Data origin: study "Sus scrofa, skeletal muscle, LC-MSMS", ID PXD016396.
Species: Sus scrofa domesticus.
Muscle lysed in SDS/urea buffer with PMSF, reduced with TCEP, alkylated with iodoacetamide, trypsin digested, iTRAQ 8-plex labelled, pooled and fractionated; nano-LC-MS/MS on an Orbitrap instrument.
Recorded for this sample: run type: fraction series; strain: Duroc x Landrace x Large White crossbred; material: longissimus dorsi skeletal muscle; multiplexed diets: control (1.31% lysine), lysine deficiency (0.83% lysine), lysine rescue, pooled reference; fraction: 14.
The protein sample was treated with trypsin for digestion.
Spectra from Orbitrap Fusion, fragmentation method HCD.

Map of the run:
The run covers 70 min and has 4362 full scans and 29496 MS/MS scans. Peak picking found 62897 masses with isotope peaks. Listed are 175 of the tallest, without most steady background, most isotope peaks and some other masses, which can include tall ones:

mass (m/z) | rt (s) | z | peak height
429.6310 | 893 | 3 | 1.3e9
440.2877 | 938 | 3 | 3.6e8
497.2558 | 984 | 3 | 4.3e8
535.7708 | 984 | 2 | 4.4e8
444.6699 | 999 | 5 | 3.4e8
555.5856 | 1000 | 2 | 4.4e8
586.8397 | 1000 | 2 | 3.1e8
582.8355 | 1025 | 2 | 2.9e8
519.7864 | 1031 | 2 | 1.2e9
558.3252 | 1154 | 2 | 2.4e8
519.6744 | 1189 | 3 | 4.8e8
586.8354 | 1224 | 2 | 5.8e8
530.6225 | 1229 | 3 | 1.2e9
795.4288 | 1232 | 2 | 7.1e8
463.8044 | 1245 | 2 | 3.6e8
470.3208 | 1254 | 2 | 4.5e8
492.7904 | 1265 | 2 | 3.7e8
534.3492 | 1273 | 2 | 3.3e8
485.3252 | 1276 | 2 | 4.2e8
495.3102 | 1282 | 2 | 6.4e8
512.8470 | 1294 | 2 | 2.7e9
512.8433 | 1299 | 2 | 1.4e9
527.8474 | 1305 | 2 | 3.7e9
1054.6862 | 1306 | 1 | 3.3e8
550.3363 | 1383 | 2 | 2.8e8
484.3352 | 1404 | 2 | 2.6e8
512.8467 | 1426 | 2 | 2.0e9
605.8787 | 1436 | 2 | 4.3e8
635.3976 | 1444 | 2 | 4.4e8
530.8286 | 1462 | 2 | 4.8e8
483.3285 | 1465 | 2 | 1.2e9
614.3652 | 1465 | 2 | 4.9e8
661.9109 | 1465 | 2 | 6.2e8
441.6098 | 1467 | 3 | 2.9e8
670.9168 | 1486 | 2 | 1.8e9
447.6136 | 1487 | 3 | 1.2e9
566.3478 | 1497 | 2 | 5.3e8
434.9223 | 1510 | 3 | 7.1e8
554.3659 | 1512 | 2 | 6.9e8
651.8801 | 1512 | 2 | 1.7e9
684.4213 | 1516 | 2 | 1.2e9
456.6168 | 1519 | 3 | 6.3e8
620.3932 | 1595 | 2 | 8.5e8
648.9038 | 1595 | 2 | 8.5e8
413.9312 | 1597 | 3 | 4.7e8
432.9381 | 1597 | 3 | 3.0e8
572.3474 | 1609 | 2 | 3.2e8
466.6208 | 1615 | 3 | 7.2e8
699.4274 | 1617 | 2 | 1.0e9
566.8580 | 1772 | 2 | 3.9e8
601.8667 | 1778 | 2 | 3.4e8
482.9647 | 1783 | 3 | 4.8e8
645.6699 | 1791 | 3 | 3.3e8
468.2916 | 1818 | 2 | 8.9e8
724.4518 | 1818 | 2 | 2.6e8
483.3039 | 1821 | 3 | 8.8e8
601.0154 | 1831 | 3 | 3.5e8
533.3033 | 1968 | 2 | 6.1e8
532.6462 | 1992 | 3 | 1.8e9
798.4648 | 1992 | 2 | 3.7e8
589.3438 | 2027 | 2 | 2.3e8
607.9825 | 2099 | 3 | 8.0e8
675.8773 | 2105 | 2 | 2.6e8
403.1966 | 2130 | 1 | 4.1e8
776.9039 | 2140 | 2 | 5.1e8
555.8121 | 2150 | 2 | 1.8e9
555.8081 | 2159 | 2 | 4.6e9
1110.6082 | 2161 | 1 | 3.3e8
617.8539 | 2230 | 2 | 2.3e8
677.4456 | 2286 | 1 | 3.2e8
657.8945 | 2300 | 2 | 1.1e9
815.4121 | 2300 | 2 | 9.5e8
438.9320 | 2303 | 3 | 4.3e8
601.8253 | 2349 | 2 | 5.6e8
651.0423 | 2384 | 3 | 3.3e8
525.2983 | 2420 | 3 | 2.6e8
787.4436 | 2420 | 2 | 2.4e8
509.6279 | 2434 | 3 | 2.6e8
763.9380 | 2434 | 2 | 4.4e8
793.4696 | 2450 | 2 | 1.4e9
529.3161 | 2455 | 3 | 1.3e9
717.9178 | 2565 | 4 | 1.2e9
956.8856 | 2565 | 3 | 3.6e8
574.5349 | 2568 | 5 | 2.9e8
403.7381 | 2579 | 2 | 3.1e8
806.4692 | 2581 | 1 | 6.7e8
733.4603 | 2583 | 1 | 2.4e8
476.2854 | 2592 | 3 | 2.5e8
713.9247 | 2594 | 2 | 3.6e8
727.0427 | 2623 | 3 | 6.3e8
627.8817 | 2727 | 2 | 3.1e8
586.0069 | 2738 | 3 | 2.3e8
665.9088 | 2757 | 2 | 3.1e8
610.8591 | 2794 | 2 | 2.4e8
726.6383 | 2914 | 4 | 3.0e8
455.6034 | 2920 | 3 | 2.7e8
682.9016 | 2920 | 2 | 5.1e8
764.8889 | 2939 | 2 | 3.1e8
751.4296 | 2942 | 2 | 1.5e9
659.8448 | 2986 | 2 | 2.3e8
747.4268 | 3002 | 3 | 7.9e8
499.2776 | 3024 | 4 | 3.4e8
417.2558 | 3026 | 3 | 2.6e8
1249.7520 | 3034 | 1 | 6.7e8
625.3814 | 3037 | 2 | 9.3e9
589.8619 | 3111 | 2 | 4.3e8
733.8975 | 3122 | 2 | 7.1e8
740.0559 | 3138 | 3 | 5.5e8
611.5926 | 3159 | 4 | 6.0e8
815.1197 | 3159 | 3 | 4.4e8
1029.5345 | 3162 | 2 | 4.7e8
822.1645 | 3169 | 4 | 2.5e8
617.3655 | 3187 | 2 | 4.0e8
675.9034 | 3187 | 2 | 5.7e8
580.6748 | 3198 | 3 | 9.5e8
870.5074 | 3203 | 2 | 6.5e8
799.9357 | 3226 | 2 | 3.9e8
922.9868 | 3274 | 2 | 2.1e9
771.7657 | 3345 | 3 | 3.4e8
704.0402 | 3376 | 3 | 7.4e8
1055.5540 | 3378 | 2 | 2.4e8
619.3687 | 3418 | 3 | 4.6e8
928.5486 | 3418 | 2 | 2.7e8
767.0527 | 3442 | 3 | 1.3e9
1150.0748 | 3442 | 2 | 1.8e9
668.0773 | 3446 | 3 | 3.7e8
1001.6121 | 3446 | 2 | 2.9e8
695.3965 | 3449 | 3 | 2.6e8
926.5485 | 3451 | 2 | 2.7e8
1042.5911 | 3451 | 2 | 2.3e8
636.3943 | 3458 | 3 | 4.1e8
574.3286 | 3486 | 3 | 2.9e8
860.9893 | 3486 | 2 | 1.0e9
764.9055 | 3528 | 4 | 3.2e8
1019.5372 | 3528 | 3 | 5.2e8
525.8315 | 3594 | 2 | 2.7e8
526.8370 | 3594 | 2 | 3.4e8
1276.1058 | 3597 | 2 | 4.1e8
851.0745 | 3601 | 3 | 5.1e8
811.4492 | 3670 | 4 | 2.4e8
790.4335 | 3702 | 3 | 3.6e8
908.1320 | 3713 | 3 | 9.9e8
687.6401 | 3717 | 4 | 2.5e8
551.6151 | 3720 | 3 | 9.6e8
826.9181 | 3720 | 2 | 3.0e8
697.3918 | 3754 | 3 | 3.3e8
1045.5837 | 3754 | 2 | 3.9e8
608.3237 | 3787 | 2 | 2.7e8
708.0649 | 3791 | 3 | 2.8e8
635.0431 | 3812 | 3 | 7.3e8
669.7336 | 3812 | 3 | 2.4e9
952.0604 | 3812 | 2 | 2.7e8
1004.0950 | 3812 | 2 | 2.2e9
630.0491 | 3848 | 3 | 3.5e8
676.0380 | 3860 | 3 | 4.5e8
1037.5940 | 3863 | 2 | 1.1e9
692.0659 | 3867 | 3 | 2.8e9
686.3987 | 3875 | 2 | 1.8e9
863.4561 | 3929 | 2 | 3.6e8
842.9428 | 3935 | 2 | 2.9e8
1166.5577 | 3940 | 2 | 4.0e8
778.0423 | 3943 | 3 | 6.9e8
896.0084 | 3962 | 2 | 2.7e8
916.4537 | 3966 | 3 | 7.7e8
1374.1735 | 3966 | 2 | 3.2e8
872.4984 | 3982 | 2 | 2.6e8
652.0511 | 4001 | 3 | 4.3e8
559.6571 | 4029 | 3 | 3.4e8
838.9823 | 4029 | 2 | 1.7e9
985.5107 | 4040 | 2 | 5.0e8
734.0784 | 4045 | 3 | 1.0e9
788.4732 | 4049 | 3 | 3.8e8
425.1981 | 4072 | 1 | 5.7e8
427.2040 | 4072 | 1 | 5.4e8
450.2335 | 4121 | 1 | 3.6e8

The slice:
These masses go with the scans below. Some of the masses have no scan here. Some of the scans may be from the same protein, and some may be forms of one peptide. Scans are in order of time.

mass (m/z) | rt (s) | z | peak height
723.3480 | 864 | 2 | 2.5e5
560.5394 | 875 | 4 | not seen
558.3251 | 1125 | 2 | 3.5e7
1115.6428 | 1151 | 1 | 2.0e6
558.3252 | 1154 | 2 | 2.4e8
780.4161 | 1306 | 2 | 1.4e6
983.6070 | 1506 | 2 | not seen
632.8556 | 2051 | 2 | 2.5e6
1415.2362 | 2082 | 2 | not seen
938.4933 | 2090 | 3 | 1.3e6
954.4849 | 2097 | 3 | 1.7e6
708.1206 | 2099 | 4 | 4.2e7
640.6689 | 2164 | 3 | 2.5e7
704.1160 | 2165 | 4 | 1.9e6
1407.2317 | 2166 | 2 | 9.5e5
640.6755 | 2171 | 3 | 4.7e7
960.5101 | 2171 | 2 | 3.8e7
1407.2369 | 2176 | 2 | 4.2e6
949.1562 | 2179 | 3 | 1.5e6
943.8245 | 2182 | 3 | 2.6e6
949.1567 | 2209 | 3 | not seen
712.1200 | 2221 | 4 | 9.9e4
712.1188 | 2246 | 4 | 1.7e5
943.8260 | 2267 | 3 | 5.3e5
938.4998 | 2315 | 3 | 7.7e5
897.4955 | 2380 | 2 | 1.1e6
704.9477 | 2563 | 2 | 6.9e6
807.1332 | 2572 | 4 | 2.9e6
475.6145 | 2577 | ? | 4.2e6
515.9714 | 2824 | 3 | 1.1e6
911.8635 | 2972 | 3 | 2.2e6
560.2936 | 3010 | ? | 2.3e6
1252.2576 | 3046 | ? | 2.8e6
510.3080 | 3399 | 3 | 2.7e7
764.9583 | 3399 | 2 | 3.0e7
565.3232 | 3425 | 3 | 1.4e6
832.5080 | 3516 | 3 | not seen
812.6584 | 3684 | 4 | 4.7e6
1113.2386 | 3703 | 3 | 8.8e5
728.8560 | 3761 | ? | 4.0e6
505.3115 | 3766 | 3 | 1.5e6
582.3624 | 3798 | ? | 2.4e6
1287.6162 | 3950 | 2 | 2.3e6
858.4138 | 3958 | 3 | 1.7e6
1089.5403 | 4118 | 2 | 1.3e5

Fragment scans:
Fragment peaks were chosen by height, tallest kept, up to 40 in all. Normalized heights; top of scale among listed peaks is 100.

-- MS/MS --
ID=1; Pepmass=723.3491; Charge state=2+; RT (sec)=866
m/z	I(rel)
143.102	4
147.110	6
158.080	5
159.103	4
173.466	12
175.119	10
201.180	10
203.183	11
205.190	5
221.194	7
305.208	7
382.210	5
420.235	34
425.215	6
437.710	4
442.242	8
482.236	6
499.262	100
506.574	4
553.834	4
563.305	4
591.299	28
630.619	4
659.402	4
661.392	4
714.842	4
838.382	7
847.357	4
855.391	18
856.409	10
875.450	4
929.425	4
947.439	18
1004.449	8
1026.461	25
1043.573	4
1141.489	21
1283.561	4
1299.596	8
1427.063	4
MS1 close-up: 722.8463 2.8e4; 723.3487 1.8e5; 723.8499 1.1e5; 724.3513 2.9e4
ID: (+304.21)-DGNPGSDGPP(+15.99)GR
How sure: unlikely, 35%
Lower-ranked matches: other [likely, 65%]
Protein: Alpha2 chain of type I collagen (COL1A2, A0A1S7J1Y9), if the peptide is right
Assignments: 499.262 (y5) | 420.235 (b1) | 591.299 (b3) | 1026.461 (y11) | 947.439 (b7) | 855.391 (y9) | 175.119 (y1) | 442.242 (y4) | 1004.449 (b8) | 838.382 (y9-NH3) | 482.236 (y5-NH3) | 425.215 (y4-NH3) | 714.842 (precursor-NH3²⁺) | 929.425 (b7-H2O) | 563.305 (a3)

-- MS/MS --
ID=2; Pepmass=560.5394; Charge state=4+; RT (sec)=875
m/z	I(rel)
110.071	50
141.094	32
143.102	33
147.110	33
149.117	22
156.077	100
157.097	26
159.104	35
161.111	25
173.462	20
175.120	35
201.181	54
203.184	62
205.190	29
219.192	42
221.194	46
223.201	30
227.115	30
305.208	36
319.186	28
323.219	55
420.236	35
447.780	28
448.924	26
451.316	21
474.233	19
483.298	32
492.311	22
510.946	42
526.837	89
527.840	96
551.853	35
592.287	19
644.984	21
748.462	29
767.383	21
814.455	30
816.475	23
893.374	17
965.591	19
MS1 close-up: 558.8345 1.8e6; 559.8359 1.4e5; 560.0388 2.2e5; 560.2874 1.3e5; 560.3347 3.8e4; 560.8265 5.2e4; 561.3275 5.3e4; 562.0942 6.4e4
ID: unassigned

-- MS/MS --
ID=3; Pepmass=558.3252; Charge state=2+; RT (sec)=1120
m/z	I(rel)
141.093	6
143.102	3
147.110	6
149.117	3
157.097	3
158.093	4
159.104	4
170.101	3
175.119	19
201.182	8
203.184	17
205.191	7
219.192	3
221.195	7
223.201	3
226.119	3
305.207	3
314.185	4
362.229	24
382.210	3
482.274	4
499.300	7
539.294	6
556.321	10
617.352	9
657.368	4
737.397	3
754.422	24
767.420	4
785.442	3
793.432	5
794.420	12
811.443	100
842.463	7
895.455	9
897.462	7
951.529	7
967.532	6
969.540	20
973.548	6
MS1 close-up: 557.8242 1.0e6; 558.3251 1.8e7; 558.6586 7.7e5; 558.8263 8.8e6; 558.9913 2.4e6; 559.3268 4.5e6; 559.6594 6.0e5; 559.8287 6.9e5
ID: (+304.21)-GPTGPAGVR
How sure: confident, 99%
Protein: Alpha2 chain of type I collagen (COL1A2, A0A1S7J1Y9)
Assignments: 362.229 (b1) | 754.422 (y8) | 175.119 (y1) | 556.321 (y6) | 617.352 (b4) | 842.463 (b7) | 499.300 (y5) | 539.294 (y6-NH3) | 482.274 (y5-NH3) | 158.093 (y1-NH3) | 657.368 (y7) | 314.185 (y3-NH3) | 226.119 (int(GPA)) | 785.442 (b6) | 737.397 (y8-NH3)

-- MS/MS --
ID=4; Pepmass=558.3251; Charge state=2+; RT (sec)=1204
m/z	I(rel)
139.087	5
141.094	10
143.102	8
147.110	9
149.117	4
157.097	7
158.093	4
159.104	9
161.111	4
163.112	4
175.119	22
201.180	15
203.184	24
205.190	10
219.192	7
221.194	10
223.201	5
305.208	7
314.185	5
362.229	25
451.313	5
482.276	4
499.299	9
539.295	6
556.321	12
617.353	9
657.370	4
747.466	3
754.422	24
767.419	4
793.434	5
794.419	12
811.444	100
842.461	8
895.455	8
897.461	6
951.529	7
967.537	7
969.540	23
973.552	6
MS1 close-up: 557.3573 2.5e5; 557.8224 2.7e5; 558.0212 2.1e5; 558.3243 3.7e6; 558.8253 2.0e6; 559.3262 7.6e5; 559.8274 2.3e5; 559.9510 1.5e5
The same precursor as scan 3. Recurring here: scan 3's b4, b7, y1, y5, y6, y7 and y8.
ID: (+304.21)-GPTGPAGVR
How sure: confident, 99%
Protein: Alpha2 chain of type I collagen (COL1A2, A0A1S7J1Y9)
Assignments: 754.422 (y8) | 175.119 (y1) | 556.321 (y6) | 617.353 (b4) | 499.299 (y5) | 842.461 (b7) | 539.295 (y6-NH3) | 314.185 (y3-NH3) | 158.093 (y1-NH3) | 482.276 (y5-NH3) | 657.370 (y7)

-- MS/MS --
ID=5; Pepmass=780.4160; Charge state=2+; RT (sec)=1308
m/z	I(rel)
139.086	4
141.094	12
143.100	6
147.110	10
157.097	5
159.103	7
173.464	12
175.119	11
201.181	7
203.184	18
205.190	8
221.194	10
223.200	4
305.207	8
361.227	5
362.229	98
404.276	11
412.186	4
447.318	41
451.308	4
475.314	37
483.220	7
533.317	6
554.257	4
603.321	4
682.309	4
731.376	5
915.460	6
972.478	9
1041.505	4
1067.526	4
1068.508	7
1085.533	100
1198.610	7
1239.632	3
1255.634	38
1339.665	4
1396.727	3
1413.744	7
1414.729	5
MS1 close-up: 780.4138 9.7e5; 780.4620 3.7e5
ID: (+304.21)-GIP(+15.99)GP(+15.99)AGAAGATGAR
How sure: likely, 70%
Lower-ranked matches: other [unlikely, 30%]
Protein: Alpha2 chain of type I collagen (COL1A2, A0A1S7J1Y9), if the peptide is right
Assignments: 1085.533 (y13) | 362.229 (b1) | 447.318 (a2) | 475.314 (b2) | 175.119 (y1) | 972.478 (y12) | 1198.610 (y14) | 483.220 (int(P(+15.99)GP(+15.99)AGA)) | 1068.508 (y13-NH3) | 915.460 (y11) | 731.376 (y9) | 1067.526 (y13-H2O) | 603.321 (y7)

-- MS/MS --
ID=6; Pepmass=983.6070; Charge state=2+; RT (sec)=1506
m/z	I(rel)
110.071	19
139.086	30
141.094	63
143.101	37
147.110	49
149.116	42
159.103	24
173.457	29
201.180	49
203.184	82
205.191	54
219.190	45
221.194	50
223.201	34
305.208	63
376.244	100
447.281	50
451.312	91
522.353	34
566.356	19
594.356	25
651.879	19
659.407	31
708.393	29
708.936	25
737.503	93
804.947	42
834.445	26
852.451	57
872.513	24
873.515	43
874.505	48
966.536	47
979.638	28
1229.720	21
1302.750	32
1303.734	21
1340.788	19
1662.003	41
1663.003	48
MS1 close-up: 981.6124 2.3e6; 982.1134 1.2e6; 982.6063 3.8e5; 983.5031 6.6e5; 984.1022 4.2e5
ID: (+304.21)-K(+304.21)IEISQHAK(+304.21)
How sure: confident, 99%
Protein: Ribosomal protein L37a (RPL37A, A0A8D1R1K0)
Assignments: 737.503 (b1) | 451.312 (y1) | 874.505 (y5) | 522.353 (y2) | 659.407 (y3) | 979.638 (b3) | 1229.720 (y8) | 110.071 (H immonium)

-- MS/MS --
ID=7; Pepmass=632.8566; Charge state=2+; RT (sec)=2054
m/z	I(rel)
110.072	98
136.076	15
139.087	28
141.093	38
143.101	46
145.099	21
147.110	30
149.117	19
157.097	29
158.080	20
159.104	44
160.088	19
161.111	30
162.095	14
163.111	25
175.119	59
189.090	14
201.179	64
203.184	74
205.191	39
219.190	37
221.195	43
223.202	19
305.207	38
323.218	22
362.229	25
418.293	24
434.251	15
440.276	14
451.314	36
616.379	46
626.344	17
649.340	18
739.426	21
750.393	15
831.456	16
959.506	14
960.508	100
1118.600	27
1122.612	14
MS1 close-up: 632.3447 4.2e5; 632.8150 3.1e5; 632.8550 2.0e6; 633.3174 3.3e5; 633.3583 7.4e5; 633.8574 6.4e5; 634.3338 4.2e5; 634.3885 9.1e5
ID: (+304.21)-GTADTLLNR
How sure: probable, 90%
Protein: Phosphatidylserine lipase ABHD16A (ABHD16A, A0A8D0XSH6)
Assignments: 175.119 (y1) | 616.379 (y5) | 362.229 (b1) | 649.340 (b4) | 750.393 (b5)

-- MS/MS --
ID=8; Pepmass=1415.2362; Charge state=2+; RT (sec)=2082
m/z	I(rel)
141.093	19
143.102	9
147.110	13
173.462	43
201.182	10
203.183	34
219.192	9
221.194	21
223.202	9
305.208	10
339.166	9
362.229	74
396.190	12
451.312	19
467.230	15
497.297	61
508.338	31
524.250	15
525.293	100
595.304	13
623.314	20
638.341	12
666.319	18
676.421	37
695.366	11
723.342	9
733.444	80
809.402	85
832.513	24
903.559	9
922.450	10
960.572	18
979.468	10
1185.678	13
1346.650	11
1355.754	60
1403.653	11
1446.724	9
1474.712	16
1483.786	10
ID: (+304.21)-GYP(+15.99)GNP(+15.99)GPAGAAGAP(+15.99)GPQGAVGPAGK(+304.21)
How sure: likely, 75%
Lower-ranked matches: other [unlikely, 25%]
Protein: Alpha2 chain of type I collagen (COL1A2, A0A1S7J1Y9), if the peptide is right
Assignments: 525.293 (b2) | 809.402 (b5) | 733.444 (y5) | 362.229 (b1) | 497.297 (a2) | 1355.754 (y12) | 676.421 (y4) | 508.338 (y2) | 832.513 (y6) | 451.312 (y1) | 960.572 (y8) | 1474.712 (b14) | 1185.678 (y10) | 638.341 (b3) | 695.366 (b4) | 1346.650 (b12) | 979.468 (b7) | 305.208 (whole tag) | 922.450 (b6) | 1483.786 (y14) | 903.559 (y7) | 1446.724 (a14) | 339.166 (int(P(+15.99)GPA))

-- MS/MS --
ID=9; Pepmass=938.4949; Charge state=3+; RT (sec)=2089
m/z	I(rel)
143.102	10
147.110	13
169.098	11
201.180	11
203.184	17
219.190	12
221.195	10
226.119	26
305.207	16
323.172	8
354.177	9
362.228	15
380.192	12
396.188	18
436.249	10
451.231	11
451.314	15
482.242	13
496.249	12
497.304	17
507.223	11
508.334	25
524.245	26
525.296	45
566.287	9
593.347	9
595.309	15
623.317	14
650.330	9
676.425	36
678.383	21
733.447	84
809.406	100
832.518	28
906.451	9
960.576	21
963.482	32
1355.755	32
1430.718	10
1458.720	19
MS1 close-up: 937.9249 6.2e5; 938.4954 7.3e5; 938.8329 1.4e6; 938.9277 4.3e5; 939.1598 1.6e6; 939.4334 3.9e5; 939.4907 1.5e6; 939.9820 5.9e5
ID: (+304.21)-GYP(+15.99)GNPGPAGAAGAP(+15.99)GPQGAVGPAGK(+304.21)
How sure: likely, 70%
Lower-ranked matches: other [unlikely, 30%]
Protein: Alpha2 chain of type I collagen (COL1A2, A0A1S7J1Y9), if the peptide is right
Assignments: 809.406 (b5) | 733.447 (y5) | 525.296 (b2) | 676.425 (y4) | 963.482 (b7) | 1355.755 (y12) | 832.518 (y6) | 524.245 (int(P(+15.99)GPQGA)) | 226.119 (int(PQ)) | 508.334 (y2) | 678.383 (y12²⁺) | 960.576 (y8) | 1458.720 (b14) | 396.188 (int(P(+15.99)GPQ)) | 497.304 (a2) | 362.228 (b1) | 451.314 (y1) | 380.192 (int(PGPAG)) | 451.231 (int(PGPAGA)) | 169.098 (int(PA)) | 1430.718 (a14) | 354.177 (int(PQGA)) | 906.451 (b6) | 593.347 (y10²⁺) | 323.172 (int(PGPA))

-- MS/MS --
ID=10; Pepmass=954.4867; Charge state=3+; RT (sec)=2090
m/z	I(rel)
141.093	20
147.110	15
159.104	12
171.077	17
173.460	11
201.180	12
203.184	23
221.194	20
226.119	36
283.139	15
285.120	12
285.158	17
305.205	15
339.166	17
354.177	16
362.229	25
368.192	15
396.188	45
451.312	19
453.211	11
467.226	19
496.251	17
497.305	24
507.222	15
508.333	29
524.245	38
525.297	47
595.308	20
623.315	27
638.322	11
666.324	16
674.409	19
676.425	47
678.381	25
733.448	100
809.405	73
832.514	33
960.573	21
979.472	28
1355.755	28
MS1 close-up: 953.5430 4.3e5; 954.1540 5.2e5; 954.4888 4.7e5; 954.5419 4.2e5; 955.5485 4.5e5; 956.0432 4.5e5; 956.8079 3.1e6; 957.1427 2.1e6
ID: unidentified

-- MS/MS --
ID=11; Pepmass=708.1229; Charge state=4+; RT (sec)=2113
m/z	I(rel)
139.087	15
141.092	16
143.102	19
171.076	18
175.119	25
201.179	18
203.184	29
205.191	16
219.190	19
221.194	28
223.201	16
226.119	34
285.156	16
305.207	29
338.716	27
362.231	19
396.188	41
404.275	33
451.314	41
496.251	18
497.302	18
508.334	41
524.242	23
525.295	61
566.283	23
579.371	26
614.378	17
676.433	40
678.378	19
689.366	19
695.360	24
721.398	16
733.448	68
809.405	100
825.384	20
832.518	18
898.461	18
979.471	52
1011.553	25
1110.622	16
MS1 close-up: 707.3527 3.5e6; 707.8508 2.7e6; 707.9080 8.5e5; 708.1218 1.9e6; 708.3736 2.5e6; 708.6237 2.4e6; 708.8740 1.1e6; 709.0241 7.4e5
ID: (+304.21)-GYP(+15.99)GNP(+15.99)GPAGAAGAP(+15.99)GPQGAVGPAGK(+304.21)
How sure: unlikely, 35%
Lower-ranked matches: other [likely, 65%]
Protein: Alpha2 chain of type I collagen (COL1A2, A0A1S7J1Y9), if the peptide is right
Assignments: 809.405 (b5) | 733.448 (y5) | 525.295 (b2) | 979.471 (b7) | 508.334 (y2) | 451.314 (y1) | 396.188 (int(P(+15.99)GPQ)) | 676.433 (y4) | 226.119 (int(PQ)) | 338.716 (y4²⁺) | 579.371 (y3) | 695.360 (b4) | 524.242 (int(P(+15.99)GPQGA)) | 678.378 (y12²⁺) | 362.231 (b1) | 171.076 (int(P(+15.99)G)) | 497.302 (a2) | 832.518 (y6) | 285.156 (int(GAVG))

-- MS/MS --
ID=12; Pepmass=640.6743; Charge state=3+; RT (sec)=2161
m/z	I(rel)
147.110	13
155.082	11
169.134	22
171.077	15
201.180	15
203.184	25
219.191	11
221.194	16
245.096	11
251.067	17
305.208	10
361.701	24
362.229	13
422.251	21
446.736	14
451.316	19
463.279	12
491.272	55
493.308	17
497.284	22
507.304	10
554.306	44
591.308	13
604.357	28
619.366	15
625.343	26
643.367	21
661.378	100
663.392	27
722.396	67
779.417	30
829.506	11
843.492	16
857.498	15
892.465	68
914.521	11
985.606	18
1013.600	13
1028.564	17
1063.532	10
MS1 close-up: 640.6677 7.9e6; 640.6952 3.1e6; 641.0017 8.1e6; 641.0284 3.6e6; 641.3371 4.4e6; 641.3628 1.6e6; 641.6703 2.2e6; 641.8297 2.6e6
ID: (+304.21)-GELGPVGNP(+15.99)GPAGPAGPR
How sure: probable, 90%
Protein: Alpha2 chain of type I collagen (COL1A2, A0A1S7J1Y9)
Assignments: 661.378 (b4) | 892.465 (y10) | 722.396 (y8) | 491.272 (b2) | 554.306 (y6) | 779.417 (y9) | 604.357 (b3) | 625.343 (y7) | 361.701 (y8²⁺) | 497.284 (y5) | 643.367 (b4-H2O) | 1028.564 (b8) | 857.498 (b6) | 171.077 (int(P(+15.99)G)) | 446.736 (y10²⁺) | 463.279 (a2) | 829.506 (a6) | 155.082 (int(GP)) | 914.521 (b7) | 1063.532 (y12)

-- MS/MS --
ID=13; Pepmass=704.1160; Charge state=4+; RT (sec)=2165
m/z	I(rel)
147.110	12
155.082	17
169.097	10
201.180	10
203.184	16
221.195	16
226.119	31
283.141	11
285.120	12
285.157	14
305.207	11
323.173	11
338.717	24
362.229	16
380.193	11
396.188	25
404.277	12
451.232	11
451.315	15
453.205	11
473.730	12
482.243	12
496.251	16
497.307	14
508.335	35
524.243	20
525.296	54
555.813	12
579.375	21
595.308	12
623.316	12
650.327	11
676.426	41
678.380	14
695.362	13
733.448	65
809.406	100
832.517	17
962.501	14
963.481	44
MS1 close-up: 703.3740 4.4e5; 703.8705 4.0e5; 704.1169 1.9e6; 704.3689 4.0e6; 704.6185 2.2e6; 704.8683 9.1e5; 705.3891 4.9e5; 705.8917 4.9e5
ID: (+304.21)-GYP(+15.99)GNPGPAGAAGAP(+15.99)GPQGAVGPAGK(+304.21)
How sure: unlikely, 35%
Lower-ranked matches: other [likely, 65%]
Protein: Alpha2 chain of type I collagen (COL1A2, A0A1S7J1Y9), if the peptide is right
Assignments: 809.406 (b5) | 733.448 (y5) | 525.296 (b2) | 963.481 (b7) | 676.426 (y4) | 508.335 (y2) | 226.119 (int(PQ)) | 396.188 (int(P(+15.99)GPQ)) | 338.717 (y4²⁺) | 579.375 (y3) | 524.243 (int(P(+15.99)GPQGA)) | 832.517 (y6) | 155.082 (int(PG)) | 362.229 (b1) | 451.315 (y1) | 678.380 (y12²⁺) | 285.157 (int(GAVG)) | 695.362 (b4) | 285.120 (int(P(+15.99)GN)) | 283.141 (int(GPQ)) | 453.205 (int(P(+15.99)GPQG)) | 323.173 (int(PGPA)) | 380.193 (int(PGPAG)) | 169.097 (int(PA))

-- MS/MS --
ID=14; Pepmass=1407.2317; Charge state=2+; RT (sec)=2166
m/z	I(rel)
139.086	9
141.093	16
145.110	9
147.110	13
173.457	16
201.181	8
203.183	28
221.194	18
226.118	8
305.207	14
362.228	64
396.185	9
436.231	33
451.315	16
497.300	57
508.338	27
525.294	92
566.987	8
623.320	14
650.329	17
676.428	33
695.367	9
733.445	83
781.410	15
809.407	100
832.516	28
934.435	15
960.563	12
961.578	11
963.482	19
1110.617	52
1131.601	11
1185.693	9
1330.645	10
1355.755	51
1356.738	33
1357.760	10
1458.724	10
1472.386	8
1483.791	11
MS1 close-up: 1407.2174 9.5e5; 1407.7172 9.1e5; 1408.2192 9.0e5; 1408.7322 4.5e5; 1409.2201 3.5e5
ID: (+304.21)-GYP(+15.99)GNPGPAGAAGAP(+15.99)GPQGAVGPAGK(+304.21)
How sure: likely, 70%
Lower-ranked matches: other [unlikely, 30%]
Protein: Alpha2 chain of type I collagen (COL1A2, A0A1S7J1Y9), if the peptide is right
Assignments: 809.407 (b5) | 525.294 (b2) | 733.445 (y5) | 362.228 (b1) | 497.300 (a2) | 1355.755 (y12) | 676.428 (y4) | 832.516 (y6) | 508.338 (y2) | 963.482 (b7) | 451.315 (y1) | 781.410 (a5) | 960.563 (y8) | 1483.791 (y14) | 1330.645 (b12) | 1458.724 (b14) | 695.367 (b4) | 1185.693 (y10) | 396.185 (int(P(+15.99)GPQ)) | 226.118 (int(PQ))

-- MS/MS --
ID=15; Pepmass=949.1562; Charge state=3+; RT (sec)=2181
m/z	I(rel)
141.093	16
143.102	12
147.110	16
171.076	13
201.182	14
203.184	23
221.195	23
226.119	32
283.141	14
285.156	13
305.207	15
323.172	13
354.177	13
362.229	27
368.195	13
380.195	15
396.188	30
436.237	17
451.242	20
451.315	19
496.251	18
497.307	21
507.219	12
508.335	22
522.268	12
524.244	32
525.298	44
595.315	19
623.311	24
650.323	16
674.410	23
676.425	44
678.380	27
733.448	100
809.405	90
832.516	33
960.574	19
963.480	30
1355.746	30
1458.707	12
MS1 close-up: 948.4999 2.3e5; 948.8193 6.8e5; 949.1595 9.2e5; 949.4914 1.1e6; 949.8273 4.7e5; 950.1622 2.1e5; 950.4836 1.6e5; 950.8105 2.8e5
ID: (+304.21)-GYP(+15.99)GNP(+15.99)GP(+15.99)AGAAGAP(+15.99)GPQGAVGPAGK(+304.21)
How sure: unlikely, 35%
Lower-ranked matches: other [likely, 65%]
Protein: Alpha2 chain of type I collagen (COL1A2, A0A1S7J1Y9), if the peptide is right
Assignments: 733.448 (y5) | 809.405 (b5) | 525.298 (b2) | 676.425 (y4) | 832.516 (y6) | 226.119 (int(PQ)) | 524.244 (int(P(+15.99)GPQGA)) | 396.188 (int(P(+15.99)GPQ)) | 1355.746 (y12) | 678.380 (y12²⁺) | 362.229 (b1) | 508.335 (y2) | 960.574 (y8) | 451.315 (y1) | 283.141 (int(GPQ)) | 354.177 (int(PQGA)) | 171.076 (int(P(+15.99)G)) | 285.156 (int(GAVG))

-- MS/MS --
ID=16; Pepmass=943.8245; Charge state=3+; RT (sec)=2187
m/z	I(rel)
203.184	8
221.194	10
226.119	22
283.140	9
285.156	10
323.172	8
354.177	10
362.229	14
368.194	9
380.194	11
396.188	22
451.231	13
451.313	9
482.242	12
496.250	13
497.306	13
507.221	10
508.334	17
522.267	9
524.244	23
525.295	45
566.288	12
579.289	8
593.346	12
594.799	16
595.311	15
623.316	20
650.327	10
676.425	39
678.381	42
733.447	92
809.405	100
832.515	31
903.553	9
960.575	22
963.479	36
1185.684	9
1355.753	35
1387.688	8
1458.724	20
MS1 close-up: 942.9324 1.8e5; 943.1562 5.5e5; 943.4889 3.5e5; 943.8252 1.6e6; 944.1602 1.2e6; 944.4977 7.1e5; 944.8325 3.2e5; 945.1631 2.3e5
ID: no confident match

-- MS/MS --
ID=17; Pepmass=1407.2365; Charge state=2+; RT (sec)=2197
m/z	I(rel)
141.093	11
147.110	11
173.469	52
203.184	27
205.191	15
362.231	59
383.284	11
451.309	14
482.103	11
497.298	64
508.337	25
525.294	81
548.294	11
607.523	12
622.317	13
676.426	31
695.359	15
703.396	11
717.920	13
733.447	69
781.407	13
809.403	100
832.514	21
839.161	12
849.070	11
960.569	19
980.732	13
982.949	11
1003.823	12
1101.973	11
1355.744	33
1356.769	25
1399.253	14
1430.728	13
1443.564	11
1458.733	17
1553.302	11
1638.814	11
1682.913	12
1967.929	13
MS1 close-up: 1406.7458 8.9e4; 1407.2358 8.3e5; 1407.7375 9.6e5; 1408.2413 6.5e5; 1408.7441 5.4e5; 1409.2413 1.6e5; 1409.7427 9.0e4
ID: (+304.21)-GYP(+15.99)GNPGPAGAAGAP(+15.99)GPQGAVGPAGK(+304.21)
How sure: unlikely, 35%
Lower-ranked matches: other [likely, 65%]
Protein: Alpha2 chain of type I collagen (COL1A2, A0A1S7J1Y9), if the peptide is right
Assignments: 809.403 (b5) | 525.294 (b2) | 733.447 (y5) | 497.298 (a2) | 362.231 (b1) | 1355.744 (y12) | 676.426 (y4) | 508.337 (y2) | 832.514 (y6) | 960.569 (y8) | 1458.733 (b14) | 695.359 (b4) | 451.309 (y1) | 1430.728 (a14) | 781.407 (a5) | 1682.913 (y17)

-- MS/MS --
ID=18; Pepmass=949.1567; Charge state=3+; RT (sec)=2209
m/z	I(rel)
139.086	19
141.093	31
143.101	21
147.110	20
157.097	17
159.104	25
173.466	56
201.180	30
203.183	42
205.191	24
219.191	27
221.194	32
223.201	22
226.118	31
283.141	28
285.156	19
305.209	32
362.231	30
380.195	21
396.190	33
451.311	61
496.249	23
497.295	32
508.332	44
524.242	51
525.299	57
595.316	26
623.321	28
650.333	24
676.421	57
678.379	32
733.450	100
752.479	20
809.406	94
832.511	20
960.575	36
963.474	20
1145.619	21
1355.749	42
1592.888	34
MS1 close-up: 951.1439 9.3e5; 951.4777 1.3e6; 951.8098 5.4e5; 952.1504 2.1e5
ID: (+304.21)-GYP(+15.99)GNP(+15.99)GP(+15.99)AGAAGAP(+15.99)GPQGAVGPAGK(+304.21)
How sure: unlikely, 35%
Lower-ranked matches: other [likely, 65%]
Protein: Alpha2 chain of type I collagen (COL1A2, A0A1S7J1Y9), if the peptide is right
Assignments: 733.450 (y5) | 809.406 (b5) | 451.311 (y1) | 676.421 (y4) | 525.299 (b2) | 524.242 (int(P(+15.99)GPQGA)) | 508.332 (y2) | 1355.749 (y12) | 960.575 (y8) | 678.379 (y12²⁺) | 305.209 (whole tag) | 497.295 (a2) | 226.118 (int(PQ)) | 362.231 (b1) | 832.511 (y6) | 285.156 (int(GAVG)) | 157.097 (int(VG))

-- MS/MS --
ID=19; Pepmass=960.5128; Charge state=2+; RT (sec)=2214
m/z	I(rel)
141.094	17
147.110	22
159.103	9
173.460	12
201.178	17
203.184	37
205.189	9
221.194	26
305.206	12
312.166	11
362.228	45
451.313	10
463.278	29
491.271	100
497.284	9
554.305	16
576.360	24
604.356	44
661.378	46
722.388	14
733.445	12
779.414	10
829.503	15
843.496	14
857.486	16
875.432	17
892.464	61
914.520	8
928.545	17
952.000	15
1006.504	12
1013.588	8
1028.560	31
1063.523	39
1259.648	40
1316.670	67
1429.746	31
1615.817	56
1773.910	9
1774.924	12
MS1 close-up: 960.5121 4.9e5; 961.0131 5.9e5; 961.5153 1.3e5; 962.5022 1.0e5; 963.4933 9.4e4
The same neutral mass as scan 12, in a different charge state. Recurring here: that scan's b7, b8, y5, y6, y8, y9, y10 and y12.
ID: (+304.21)-GELGPVGNP(+15.99)GPAGPAGPR
How sure: probable, 90%
Protein: Alpha2 chain of type I collagen (COL1A2, A0A1S7J1Y9)
Assignments: 491.271 (b2) | 1316.670 (y15) | 892.464 (y10) | 661.378 (b4) | 362.228 (b1) | 604.356 (b3) | 1259.648 (y14) | 1063.523 (y12) | 1429.746 (y16) | 1028.560 (b8) | 463.278 (a2) | 576.360 (a3) | 875.432 (y10-NH3) | 857.486 (b6) | 554.305 (y6) | 952.000 (precursor-NH3²⁺) | 829.503 (a6) | 722.388 (y8) | 1006.504 (y11) | 312.166 (y3-NH3) | 779.414 (y9) | 497.284 (y5) | 914.520 (b7)

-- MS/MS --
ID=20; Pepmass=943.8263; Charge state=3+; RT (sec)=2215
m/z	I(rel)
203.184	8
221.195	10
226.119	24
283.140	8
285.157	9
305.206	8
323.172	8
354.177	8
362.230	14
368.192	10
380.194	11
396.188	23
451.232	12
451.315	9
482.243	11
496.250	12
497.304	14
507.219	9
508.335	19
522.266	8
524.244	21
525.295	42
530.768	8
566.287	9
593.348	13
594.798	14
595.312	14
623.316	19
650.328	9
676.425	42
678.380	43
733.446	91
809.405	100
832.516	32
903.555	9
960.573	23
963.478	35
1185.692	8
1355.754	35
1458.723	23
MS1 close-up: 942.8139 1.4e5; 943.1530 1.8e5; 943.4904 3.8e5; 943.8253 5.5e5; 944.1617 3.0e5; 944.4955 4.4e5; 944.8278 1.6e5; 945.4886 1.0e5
ID: unknown

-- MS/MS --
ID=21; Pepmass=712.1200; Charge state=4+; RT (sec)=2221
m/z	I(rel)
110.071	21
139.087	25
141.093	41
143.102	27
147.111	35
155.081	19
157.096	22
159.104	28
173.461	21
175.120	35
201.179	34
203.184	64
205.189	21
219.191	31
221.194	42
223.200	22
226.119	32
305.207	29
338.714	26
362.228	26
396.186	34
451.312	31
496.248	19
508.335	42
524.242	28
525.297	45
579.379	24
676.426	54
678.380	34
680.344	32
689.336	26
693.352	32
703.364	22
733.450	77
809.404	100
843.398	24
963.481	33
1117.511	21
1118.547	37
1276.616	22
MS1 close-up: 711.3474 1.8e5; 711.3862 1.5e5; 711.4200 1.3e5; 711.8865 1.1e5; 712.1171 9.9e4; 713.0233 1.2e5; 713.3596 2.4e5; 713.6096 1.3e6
ID: (+304.21)-GYP(+15.99)GNP(+15.99)GP(+15.99)AGAAGAP(+15.99)GPQGAVGPAGK(+304.21)
How sure: unlikely, 25%
Lower-ranked matches: (+304.21)-GYP(+15.99)GNPGP(+15.99)AGAAGAP(+15.99)GP(+15.99)QGAVGPAGK(+304.21) [unlikely, 5%]; other [likely, 70%]
Protein: Alpha2 chain of type I collagen (COL1A2, A0A1S7J1Y9), if the peptide is right
Assignments for the first candidate: 809.404 (b5) | 733.450 (y5) | 676.426 (y4) | 525.297 (b2) | 508.335 (y2) | 678.380 (y12²⁺) | 396.186 (int(P(+15.99)GPQ)) | 226.119 (int(GPA)) | 451.312 (y1) | 524.242 (int(P(+15.99)GPQGA)) | 338.714 (y4²⁺) | 362.228 (b1) | 579.379 (y3)

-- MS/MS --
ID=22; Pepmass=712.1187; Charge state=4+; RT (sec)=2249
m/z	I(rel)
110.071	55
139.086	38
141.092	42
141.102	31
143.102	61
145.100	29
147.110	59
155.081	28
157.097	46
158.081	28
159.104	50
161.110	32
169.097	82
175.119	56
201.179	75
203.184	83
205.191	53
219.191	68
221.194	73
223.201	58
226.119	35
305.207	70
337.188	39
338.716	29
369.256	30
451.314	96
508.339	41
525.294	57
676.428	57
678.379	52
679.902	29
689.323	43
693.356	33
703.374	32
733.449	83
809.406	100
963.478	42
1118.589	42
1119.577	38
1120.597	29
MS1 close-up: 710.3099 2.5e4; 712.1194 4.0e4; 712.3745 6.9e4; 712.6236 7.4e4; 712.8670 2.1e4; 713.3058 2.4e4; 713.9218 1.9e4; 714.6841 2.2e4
ID: (+304.21)-GYP(+15.99)GNP(+15.99)GP(+15.99)AGAAGAP(+15.99)GPQGAVGPAGK(+304.21)
How sure: unlikely, 25%
Lower-ranked matches: (+304.21)-GYP(+15.99)GNPGP(+15.99)AGAAGAP(+15.99)GP(+15.99)QGAVGPAGK(+304.21) [unlikely, 10%]; other [likely, 65%]
Protein: Alpha2 chain of type I collagen (COL1A2, A0A1S7J1Y9), if the peptide is right
Assignments for the first candidate: 809.406 (b5) | 451.314 (y1) | 733.449 (y5) | 525.294 (b2) | 676.428 (y4) | 678.379 (y12²⁺) | 508.339 (y2) | 226.119 (int(GPA)) | 338.716 (y4²⁺)

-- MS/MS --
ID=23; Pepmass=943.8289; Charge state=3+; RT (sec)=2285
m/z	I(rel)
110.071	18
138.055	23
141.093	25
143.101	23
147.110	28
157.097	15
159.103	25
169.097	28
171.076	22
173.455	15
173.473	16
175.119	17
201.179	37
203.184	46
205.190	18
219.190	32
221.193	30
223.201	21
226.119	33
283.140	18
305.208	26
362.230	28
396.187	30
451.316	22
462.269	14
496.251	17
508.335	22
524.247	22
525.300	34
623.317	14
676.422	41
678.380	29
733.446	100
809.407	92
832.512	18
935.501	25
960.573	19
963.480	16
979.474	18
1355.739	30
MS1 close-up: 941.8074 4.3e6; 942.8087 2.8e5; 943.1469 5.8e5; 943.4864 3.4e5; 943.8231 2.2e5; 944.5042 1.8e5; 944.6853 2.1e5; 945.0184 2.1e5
ID: (+304.21)-GYP(+15.99)GNP(+15.99)GPAGAAGAP(+15.99)GPQGAVGPAGK(+304.21)
How sure: unlikely, 35%
Lower-ranked matches: other [likely, 65%]
Protein: Alpha2 chain of type I collagen (COL1A2, A0A1S7J1Y9), if the peptide is right
Assignments: 733.446 (y5) | 809.407 (b5) | 676.422 (y4) | 525.300 (b2) | 226.119 (int(PQ)) | 396.187 (int(P(+15.99)GPQ)) | 1355.739 (y12) | 678.380 (y12²⁺) | 169.097 (int(PA)) | 362.230 (b1) | 305.208 (whole tag) | 171.076 (int(P(+15.99)G)) | 451.316 (y1) | 508.335 (y2) | 524.247 (int(P(+15.99)GPQGA)) | 960.573 (y8) | 979.474 (b7) | 283.140 (int(GPQ)) | 832.512 (y6) | 157.097 (int(VG))

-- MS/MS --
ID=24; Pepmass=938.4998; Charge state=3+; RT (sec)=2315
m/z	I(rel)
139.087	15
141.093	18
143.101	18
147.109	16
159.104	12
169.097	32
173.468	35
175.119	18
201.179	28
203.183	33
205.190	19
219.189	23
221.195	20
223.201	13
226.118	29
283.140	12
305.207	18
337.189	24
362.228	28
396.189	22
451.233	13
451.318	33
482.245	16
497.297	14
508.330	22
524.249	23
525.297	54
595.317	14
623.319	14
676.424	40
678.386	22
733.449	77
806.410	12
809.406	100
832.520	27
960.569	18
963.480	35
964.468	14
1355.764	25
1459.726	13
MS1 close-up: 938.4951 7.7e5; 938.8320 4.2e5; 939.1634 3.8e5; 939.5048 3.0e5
ID: (+304.21)-GYP(+15.99)GNPGPAGAAGAP(+15.99)GPQGAVGPAGK(+304.21)
How sure: unlikely, 35%
Lower-ranked matches: other [likely, 65%]
Protein: Alpha2 chain of type I collagen (COL1A2, A0A1S7J1Y9), if the peptide is right
Assignments: 809.406 (b5) | 733.449 (y5) | 525.297 (b2) | 676.424 (y4) | 963.480 (b7) | 451.318 (y1) | 169.097 (int(PA)) | 226.118 (int(PQ)) | 362.228 (b1) | 832.520 (y6) | 1355.764 (y12) | 396.189 (int(P(+15.99)GPQ)) | 508.330 (y2) | 678.386 (y12²⁺) | 960.569 (y8) | 497.297 (a2) | 283.140 (int(GPQ))

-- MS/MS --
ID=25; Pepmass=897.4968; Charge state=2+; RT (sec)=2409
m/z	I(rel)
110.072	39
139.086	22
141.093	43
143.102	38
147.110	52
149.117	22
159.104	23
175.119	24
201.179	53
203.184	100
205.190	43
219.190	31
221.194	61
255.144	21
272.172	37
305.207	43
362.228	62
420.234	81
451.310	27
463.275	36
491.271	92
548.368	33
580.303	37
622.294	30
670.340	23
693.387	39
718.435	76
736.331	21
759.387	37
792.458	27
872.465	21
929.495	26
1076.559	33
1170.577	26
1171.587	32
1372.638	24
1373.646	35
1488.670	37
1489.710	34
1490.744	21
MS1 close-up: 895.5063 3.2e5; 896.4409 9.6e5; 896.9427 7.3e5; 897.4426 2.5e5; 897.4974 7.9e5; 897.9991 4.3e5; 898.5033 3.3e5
ID: (+304.21)-GEPGNIGFP(+15.99)GPK(+304.21)
How sure: likely, 75%
Lower-ranked matches: other [unlikely, 25%]
Protein: Alpha2 chain of type I collagen (COL1A2, A0A1S7J1Y9), if the peptide is right
Assignments: 491.271 (b2) | 718.435 (y4) | 362.228 (b1) | 759.387 (b5) | 463.275 (a2) | 548.368 (y2) | 1076.559 (b8) | 1171.587 (b9-H2O) | 451.310 (y1) | 929.495 (b7) | 872.465 (b6)

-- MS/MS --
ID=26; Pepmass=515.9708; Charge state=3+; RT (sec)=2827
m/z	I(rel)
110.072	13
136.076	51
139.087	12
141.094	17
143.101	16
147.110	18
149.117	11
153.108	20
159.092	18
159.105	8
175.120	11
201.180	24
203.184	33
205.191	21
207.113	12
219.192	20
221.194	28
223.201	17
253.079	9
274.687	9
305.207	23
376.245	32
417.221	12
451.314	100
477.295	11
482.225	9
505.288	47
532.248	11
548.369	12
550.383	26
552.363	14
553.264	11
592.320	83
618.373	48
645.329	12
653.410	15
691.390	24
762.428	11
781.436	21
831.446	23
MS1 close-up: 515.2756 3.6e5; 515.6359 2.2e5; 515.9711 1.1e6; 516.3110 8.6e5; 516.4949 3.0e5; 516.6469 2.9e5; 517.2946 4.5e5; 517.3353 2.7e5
ID: (+304.21)-ATDVASFVK(+304.21)
How sure: confident, 99%
Protein: mitogen-activated protein kinase kinase (MAP2K6, A0A4X1SM67)
Assignments: 451.314 (y1) | 592.320 (b3) | 376.245 (b1) | 550.383 (y2) | 691.390 (b4) | 831.446 (b6-H2O) | 477.295 (b2) | 762.428 (b5)

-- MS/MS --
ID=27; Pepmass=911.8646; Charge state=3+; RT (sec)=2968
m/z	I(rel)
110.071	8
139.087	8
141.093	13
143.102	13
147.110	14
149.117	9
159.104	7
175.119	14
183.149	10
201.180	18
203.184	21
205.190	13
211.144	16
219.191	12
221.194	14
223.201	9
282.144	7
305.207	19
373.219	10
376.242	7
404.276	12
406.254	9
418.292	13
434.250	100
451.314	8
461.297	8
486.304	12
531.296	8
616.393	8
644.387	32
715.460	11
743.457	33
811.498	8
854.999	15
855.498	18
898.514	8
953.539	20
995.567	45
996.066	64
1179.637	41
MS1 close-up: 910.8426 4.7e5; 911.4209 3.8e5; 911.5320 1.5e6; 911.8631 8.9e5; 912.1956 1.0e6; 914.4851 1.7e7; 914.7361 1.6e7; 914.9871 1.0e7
ID: (+304.21)-EPLVPPSPK(+304.21)PEPIQELPTR at M+1
How sure: confident, 99%
Protein: Formin homology 2 domain containing 1 (FHOD1, A0A8W4F971)
Assignments: 434.250 (b1) | 996.066 (y15²⁺+i) | 995.567 (y15²⁺) | 1179.637 (y10) | 743.457 (b4) | 644.387 (b3) | 953.539 (y8) | 855.498 (y12²⁺+i) | 211.144 (int(PL)) | 854.999 (y12²⁺) | 175.119 (y1) | 486.304 (y4) | 715.460 (a4) | 373.219 (y3) | 183.149 (int(PL-CO)) | 616.393 (a3) | 898.514 (y13²⁺) | 811.498 (int(PPSPK(+304.21))) | 282.144 (int(PPS))

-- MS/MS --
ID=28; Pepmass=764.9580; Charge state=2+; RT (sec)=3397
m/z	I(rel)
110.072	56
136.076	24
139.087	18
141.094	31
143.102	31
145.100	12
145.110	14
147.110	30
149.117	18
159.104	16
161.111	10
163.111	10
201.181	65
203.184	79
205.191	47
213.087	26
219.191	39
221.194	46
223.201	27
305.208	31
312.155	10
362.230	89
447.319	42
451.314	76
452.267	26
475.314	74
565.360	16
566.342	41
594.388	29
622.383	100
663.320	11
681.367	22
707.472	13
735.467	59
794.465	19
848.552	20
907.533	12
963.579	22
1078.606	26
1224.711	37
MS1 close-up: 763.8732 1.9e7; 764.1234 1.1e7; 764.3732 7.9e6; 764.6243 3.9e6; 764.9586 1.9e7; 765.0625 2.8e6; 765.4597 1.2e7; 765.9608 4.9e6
ID: (+304.21)-GLFIIDDK(+304.21)
How sure: confident, 99%
Protein: Peroxiredoxin-1 (PRDX1, A0A8D0JVJ6)
Assignments: 622.383 (b3) | 362.230 (b1) | 451.314 (y1) | 475.314 (b2) | 735.467 (b4) | 447.319 (a2) | 566.342 (y2) | 594.388 (a3) | 1078.606 (b7) | 963.579 (b6) | 681.367 (y3) | 848.552 (b5) | 794.465 (y4) | 707.472 (a4) | 907.533 (y5)

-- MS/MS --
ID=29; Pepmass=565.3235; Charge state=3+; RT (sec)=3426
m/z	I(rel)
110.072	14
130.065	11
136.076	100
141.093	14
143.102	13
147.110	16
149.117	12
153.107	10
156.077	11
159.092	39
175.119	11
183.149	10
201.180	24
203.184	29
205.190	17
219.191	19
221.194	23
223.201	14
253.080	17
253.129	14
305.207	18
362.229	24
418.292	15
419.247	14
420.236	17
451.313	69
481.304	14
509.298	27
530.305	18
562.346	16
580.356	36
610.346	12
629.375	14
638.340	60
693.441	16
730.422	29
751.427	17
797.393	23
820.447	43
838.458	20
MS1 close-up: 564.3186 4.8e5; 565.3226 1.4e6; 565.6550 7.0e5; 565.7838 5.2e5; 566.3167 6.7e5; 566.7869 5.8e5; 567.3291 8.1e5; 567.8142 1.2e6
ID: (+304.21)-GFELSYLEK(+304.21)
How sure: confident, 99%
Protein: Formin homology 2 domain containing 1 (FHOD1, A0A8W4F971)
Assignments: 136.076 (Y immonium) | 451.313 (y1) | 638.340 (b3) | 820.447 (b5-H2O) | 580.356 (y2) | 509.298 (b2) | 362.229 (b1) | 838.458 (b5) | 305.207 (whole tag) | 420.236 (y4-NH3²⁺) | 751.427 (b4) | 562.346 (y2-H2O) | 693.441 (y3) | 481.304 (a2) | 610.346 (a3)

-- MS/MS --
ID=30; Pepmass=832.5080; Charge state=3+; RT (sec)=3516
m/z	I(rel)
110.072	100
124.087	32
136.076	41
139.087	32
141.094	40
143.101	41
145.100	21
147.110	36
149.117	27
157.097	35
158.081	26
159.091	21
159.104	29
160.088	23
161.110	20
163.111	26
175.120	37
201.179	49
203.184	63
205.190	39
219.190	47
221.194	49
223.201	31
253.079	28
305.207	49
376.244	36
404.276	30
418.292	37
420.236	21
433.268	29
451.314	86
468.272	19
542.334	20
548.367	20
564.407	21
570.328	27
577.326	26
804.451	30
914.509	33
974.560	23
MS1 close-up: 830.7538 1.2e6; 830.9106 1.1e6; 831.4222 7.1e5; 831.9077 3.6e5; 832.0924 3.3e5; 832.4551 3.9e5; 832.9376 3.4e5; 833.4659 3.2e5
ID: (+304.21)-SNAINIGLTTLPPVHVIK(+304.21)
How sure: probable, 90%
Protein: Formin homology 2 domain containing 1 (FHOD1, A0A8W4F971)
Assignments: 110.072 (H immonium) | 451.314 (y1) | 804.451 (b5) | 577.326 (b3) | 974.560 (b7) | 564.407 (y2)

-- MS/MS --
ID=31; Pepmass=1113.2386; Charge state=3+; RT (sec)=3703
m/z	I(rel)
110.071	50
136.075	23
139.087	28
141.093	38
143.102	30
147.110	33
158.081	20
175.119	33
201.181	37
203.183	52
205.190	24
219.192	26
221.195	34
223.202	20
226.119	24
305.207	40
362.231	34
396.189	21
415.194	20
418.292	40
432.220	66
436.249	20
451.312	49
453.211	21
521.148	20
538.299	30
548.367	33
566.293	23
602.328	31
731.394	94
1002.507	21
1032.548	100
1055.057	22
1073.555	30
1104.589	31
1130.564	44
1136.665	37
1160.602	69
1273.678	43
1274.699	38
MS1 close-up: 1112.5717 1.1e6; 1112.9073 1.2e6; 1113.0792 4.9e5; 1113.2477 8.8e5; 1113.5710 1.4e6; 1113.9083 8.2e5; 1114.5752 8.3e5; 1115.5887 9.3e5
ID: unidentified

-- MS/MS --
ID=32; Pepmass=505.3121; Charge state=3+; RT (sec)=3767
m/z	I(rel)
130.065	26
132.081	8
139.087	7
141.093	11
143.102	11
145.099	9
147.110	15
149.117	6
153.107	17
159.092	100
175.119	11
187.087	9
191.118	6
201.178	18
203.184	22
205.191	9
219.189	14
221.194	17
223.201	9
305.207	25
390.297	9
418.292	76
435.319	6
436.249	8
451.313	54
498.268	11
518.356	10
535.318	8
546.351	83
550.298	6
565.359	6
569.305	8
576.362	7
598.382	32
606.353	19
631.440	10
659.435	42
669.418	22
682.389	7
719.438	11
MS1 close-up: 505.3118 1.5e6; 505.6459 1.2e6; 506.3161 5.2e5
ID: (+304.21)-LQLWAFK(+304.21)
How sure: confident, 99%
Protein: Formin homology 2 domain containing 1 (FHOD1, A0A8W4F971)
Assignments: 159.092 (W immonium) | 546.351 (b2) | 418.292 (b1) | 451.313 (y1) | 659.435 (b3) | 598.382 (y2) | 669.418 (y3) | 631.440 (a3) | 518.356 (a2) | 390.297 (a1)

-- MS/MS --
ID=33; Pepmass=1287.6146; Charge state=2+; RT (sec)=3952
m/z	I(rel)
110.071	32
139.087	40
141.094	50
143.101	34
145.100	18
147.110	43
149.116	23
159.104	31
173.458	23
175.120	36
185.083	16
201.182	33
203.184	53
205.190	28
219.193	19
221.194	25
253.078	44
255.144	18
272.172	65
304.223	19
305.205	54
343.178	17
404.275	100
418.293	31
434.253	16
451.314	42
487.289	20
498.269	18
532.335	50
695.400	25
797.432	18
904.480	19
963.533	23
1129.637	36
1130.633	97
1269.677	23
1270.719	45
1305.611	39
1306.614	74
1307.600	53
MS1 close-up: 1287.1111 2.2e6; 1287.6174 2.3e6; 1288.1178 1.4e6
ID: (+304.21)-VQYLEDTDPFAC(+57.02)ANFPEPR at M+1
How sure: probable, 90%
Protein: Formin homology 2 domain containing 1 (FHOD1, A0A8W4F971)
Assignments: 404.275 (b1) | 1306.614 (y11+i) | 272.172 (y2) | 532.335 (b2) | 1305.611 (y11) | 175.120 (y1) | 695.400 (b3) | 255.144 (y2-NH3) | 498.269 (y4)

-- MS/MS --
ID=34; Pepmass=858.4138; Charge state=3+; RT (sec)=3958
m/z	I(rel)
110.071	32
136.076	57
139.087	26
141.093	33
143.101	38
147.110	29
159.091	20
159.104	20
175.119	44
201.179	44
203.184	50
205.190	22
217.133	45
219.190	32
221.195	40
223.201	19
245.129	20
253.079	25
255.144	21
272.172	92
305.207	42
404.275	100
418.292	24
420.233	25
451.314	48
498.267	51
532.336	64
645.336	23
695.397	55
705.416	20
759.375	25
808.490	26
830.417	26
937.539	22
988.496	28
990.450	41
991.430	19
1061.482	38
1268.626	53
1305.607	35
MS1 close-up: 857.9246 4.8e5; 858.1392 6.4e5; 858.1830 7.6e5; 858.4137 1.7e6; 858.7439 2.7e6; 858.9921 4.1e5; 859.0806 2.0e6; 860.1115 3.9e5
ID: (+304.21)-VQYLEDTDPFAC(+57.02)ANFPEPR
How sure: confident, 99%
Protein: Formin homology 2 domain containing 1 (FHOD1, A0A8W4F971)
Assignments: 404.275 (b1) | 272.172 (y2) | 532.336 (b2) | 136.076 (Y immonium) | 695.397 (b3) | 1268.626 (b8) | 498.267 (y4) | 217.133 (int(PF-CO)) | 175.119 (y1) | 990.450 (y8) | 1061.482 (y9) | 1305.607 (y11) | 830.417 (y7) | 808.490 (b4) | 759.375 (y6) | 645.336 (y5) | 937.539 (b5) | 255.144 (y2-NH3) | 245.129 (int(PF))

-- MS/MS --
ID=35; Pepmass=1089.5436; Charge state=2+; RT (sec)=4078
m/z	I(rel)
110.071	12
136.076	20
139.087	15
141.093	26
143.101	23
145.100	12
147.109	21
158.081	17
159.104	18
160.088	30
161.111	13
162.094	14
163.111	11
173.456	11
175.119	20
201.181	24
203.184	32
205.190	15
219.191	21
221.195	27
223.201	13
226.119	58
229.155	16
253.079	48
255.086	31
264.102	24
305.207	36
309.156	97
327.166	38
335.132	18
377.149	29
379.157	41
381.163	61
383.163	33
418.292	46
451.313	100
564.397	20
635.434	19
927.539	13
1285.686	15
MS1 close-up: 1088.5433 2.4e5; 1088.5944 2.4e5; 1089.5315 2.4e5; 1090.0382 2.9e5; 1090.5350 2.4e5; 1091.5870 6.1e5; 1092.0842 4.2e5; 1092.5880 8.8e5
ID: unknown

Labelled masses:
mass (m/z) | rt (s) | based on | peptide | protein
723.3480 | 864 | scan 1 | (+304.21)-DGNPGSDGPP(+15.99)GR (only a guess) | COL1A2, if the peptide is right
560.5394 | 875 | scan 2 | unlabelled | -
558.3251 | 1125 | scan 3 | (+304.21)-GPTGPAGVR | COL1A2
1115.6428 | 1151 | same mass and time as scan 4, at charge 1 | (+304.21)-GPTGPAGVR | COL1A2
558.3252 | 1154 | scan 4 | (+304.21)-GPTGPAGVR | COL1A2
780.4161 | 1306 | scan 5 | (+304.21)-GIP(+15.99)GP(+15.99)AGAAGATGAR (uncertain) | COL1A2, if the peptide is right
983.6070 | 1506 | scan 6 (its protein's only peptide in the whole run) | (+304.21)-K(+304.21)IEISQHAK(+304.21) | RPL37A (rests on one peptide)
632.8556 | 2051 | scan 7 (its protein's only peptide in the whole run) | (+304.21)-GTADTLLNR | ABHD16A (rests on one peptide)
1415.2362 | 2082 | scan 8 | (+304.21)-GYP(+15.99)GNP(+15.99)GPAGAAGAP(+15.99)GPQGAVGPAGK(+304.21) (uncertain) | COL1A2, if the peptide is right
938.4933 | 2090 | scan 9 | (+304.21)-GYP(+15.99)GNPGPAGAAGAP(+15.99)GPQGAVGPAGK(+304.21) (uncertain) | COL1A2, if the peptide is right
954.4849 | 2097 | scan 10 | unlabelled | -
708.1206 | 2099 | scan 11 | (+304.21)-GYP(+15.99)GNP(+15.99)GPAGAAGAP(+15.99)GPQGAVGPAGK(+304.21) (only a guess) | COL1A2, if the peptide is right
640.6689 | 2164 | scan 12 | (+304.21)-GELGPVGNP(+15.99)GPAGPAGPR | COL1A2
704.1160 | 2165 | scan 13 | (+304.21)-GYP(+15.99)GNPGPAGAAGAP(+15.99)GPQGAVGPAGK(+304.21) (only a guess) | COL1A2, if the peptide is right
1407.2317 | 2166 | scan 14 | (+304.21)-GYP(+15.99)GNPGPAGAAGAP(+15.99)GPQGAVGPAGK(+304.21) (uncertain) | COL1A2, if the peptide is right
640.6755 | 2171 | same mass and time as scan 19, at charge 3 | (+304.21)-GELGPVGNP(+15.99)GPAGPAGPR | COL1A2
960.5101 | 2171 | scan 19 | (+304.21)-GELGPVGNP(+15.99)GPAGPAGPR | COL1A2
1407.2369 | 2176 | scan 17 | (+304.21)-GYP(+15.99)GNPGPAGAAGAP(+15.99)GPQGAVGPAGK(+304.21) (only a guess) | COL1A2, if the peptide is right
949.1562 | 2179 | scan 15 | (+304.21)-GYP(+15.99)GNP(+15.99)GP(+15.99)AGAAGAP(+15.99)GPQGAVGPAGK(+304.21) (only a guess) | COL1A2, if the peptide is right
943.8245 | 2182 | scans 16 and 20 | unlabelled | -
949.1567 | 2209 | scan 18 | (+304.21)-GYP(+15.99)GNP(+15.99)GP(+15.99)AGAAGAP(+15.99)GPQGAVGPAGK(+304.21) (only a guess) | COL1A2, if the peptide is right
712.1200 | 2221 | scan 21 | (+304.21)-GYP(+15.99)GNP(+15.99)GP(+15.99)AGAAGAP(+15.99)GPQGAVGPAGK(+304.21) (only a guess) | COL1A2, if the peptide is right
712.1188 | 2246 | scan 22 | (+304.21)-GYP(+15.99)GNP(+15.99)GP(+15.99)AGAAGAP(+15.99)GPQGAVGPAGK(+304.21) (only a guess) | COL1A2, if the peptide is right
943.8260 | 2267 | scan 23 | (+304.21)-GYP(+15.99)GNP(+15.99)GPAGAAGAP(+15.99)GPQGAVGPAGK(+304.21) (only a guess) | COL1A2, if the peptide is right
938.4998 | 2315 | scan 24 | (+304.21)-GYP(+15.99)GNPGPAGAAGAP(+15.99)GPQGAVGPAGK(+304.21) (only a guess) | COL1A2, if the peptide is right
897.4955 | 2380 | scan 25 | (+304.21)-GEPGNIGFP(+15.99)GPK(+304.21) (uncertain) | COL1A2, if the peptide is right
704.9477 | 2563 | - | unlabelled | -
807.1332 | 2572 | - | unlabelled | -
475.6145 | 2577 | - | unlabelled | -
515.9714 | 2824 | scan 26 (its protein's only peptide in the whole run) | (+304.21)-ATDVASFVK(+304.21) | MAP2K6 (rests on one peptide)
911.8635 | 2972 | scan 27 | (+304.21)-EPLVPPSPK(+304.21)PEPIQELPTR at M+1 | FHOD1
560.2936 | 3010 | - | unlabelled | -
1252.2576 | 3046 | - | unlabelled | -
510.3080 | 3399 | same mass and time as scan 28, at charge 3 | (+304.21)-GLFIIDDK(+304.21) | PRDX1
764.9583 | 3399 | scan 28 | (+304.21)-GLFIIDDK(+304.21) | PRDX1
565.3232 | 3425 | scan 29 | (+304.21)-GFELSYLEK(+304.21) | FHOD1
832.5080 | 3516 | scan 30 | (+304.21)-SNAINIGLTTLPPVHVIK(+304.21) | FHOD1
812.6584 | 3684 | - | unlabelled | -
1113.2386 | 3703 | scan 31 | unlabelled | -
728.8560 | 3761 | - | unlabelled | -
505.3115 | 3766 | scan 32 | (+304.21)-LQLWAFK(+304.21) | FHOD1
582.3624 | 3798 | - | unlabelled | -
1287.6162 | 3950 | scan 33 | (+304.21)-VQYLEDTDPFAC(+57.02)ANFPEPR at M+1 | FHOD1
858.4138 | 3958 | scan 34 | (+304.21)-VQYLEDTDPFAC(+57.02)ANFPEPR | FHOD1
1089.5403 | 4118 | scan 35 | unlabelled | -

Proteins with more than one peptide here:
- Scans 3, 4, 12 and 19: 2 peptides of Alpha2 chain of type I collagen (COL1A2, A0A1S7J1Y9). These scans cover residues 265-282 and 424-432 of its 1366 residues. Scans 1, 5, 8, 9, 11, 13, 14, 15, 17, 18, 21, 22, 23, 24 and 25 may belong here too.
- Scans 27, 29, 30, 32, 33 and 34: 5 peptides of Formin homology 2 domain containing 1 (FHOD1, A0A8W4F971). These scans cover residues 20-38, 539-557, 720-737, 801-807 and 858-866 of its 1185 residues.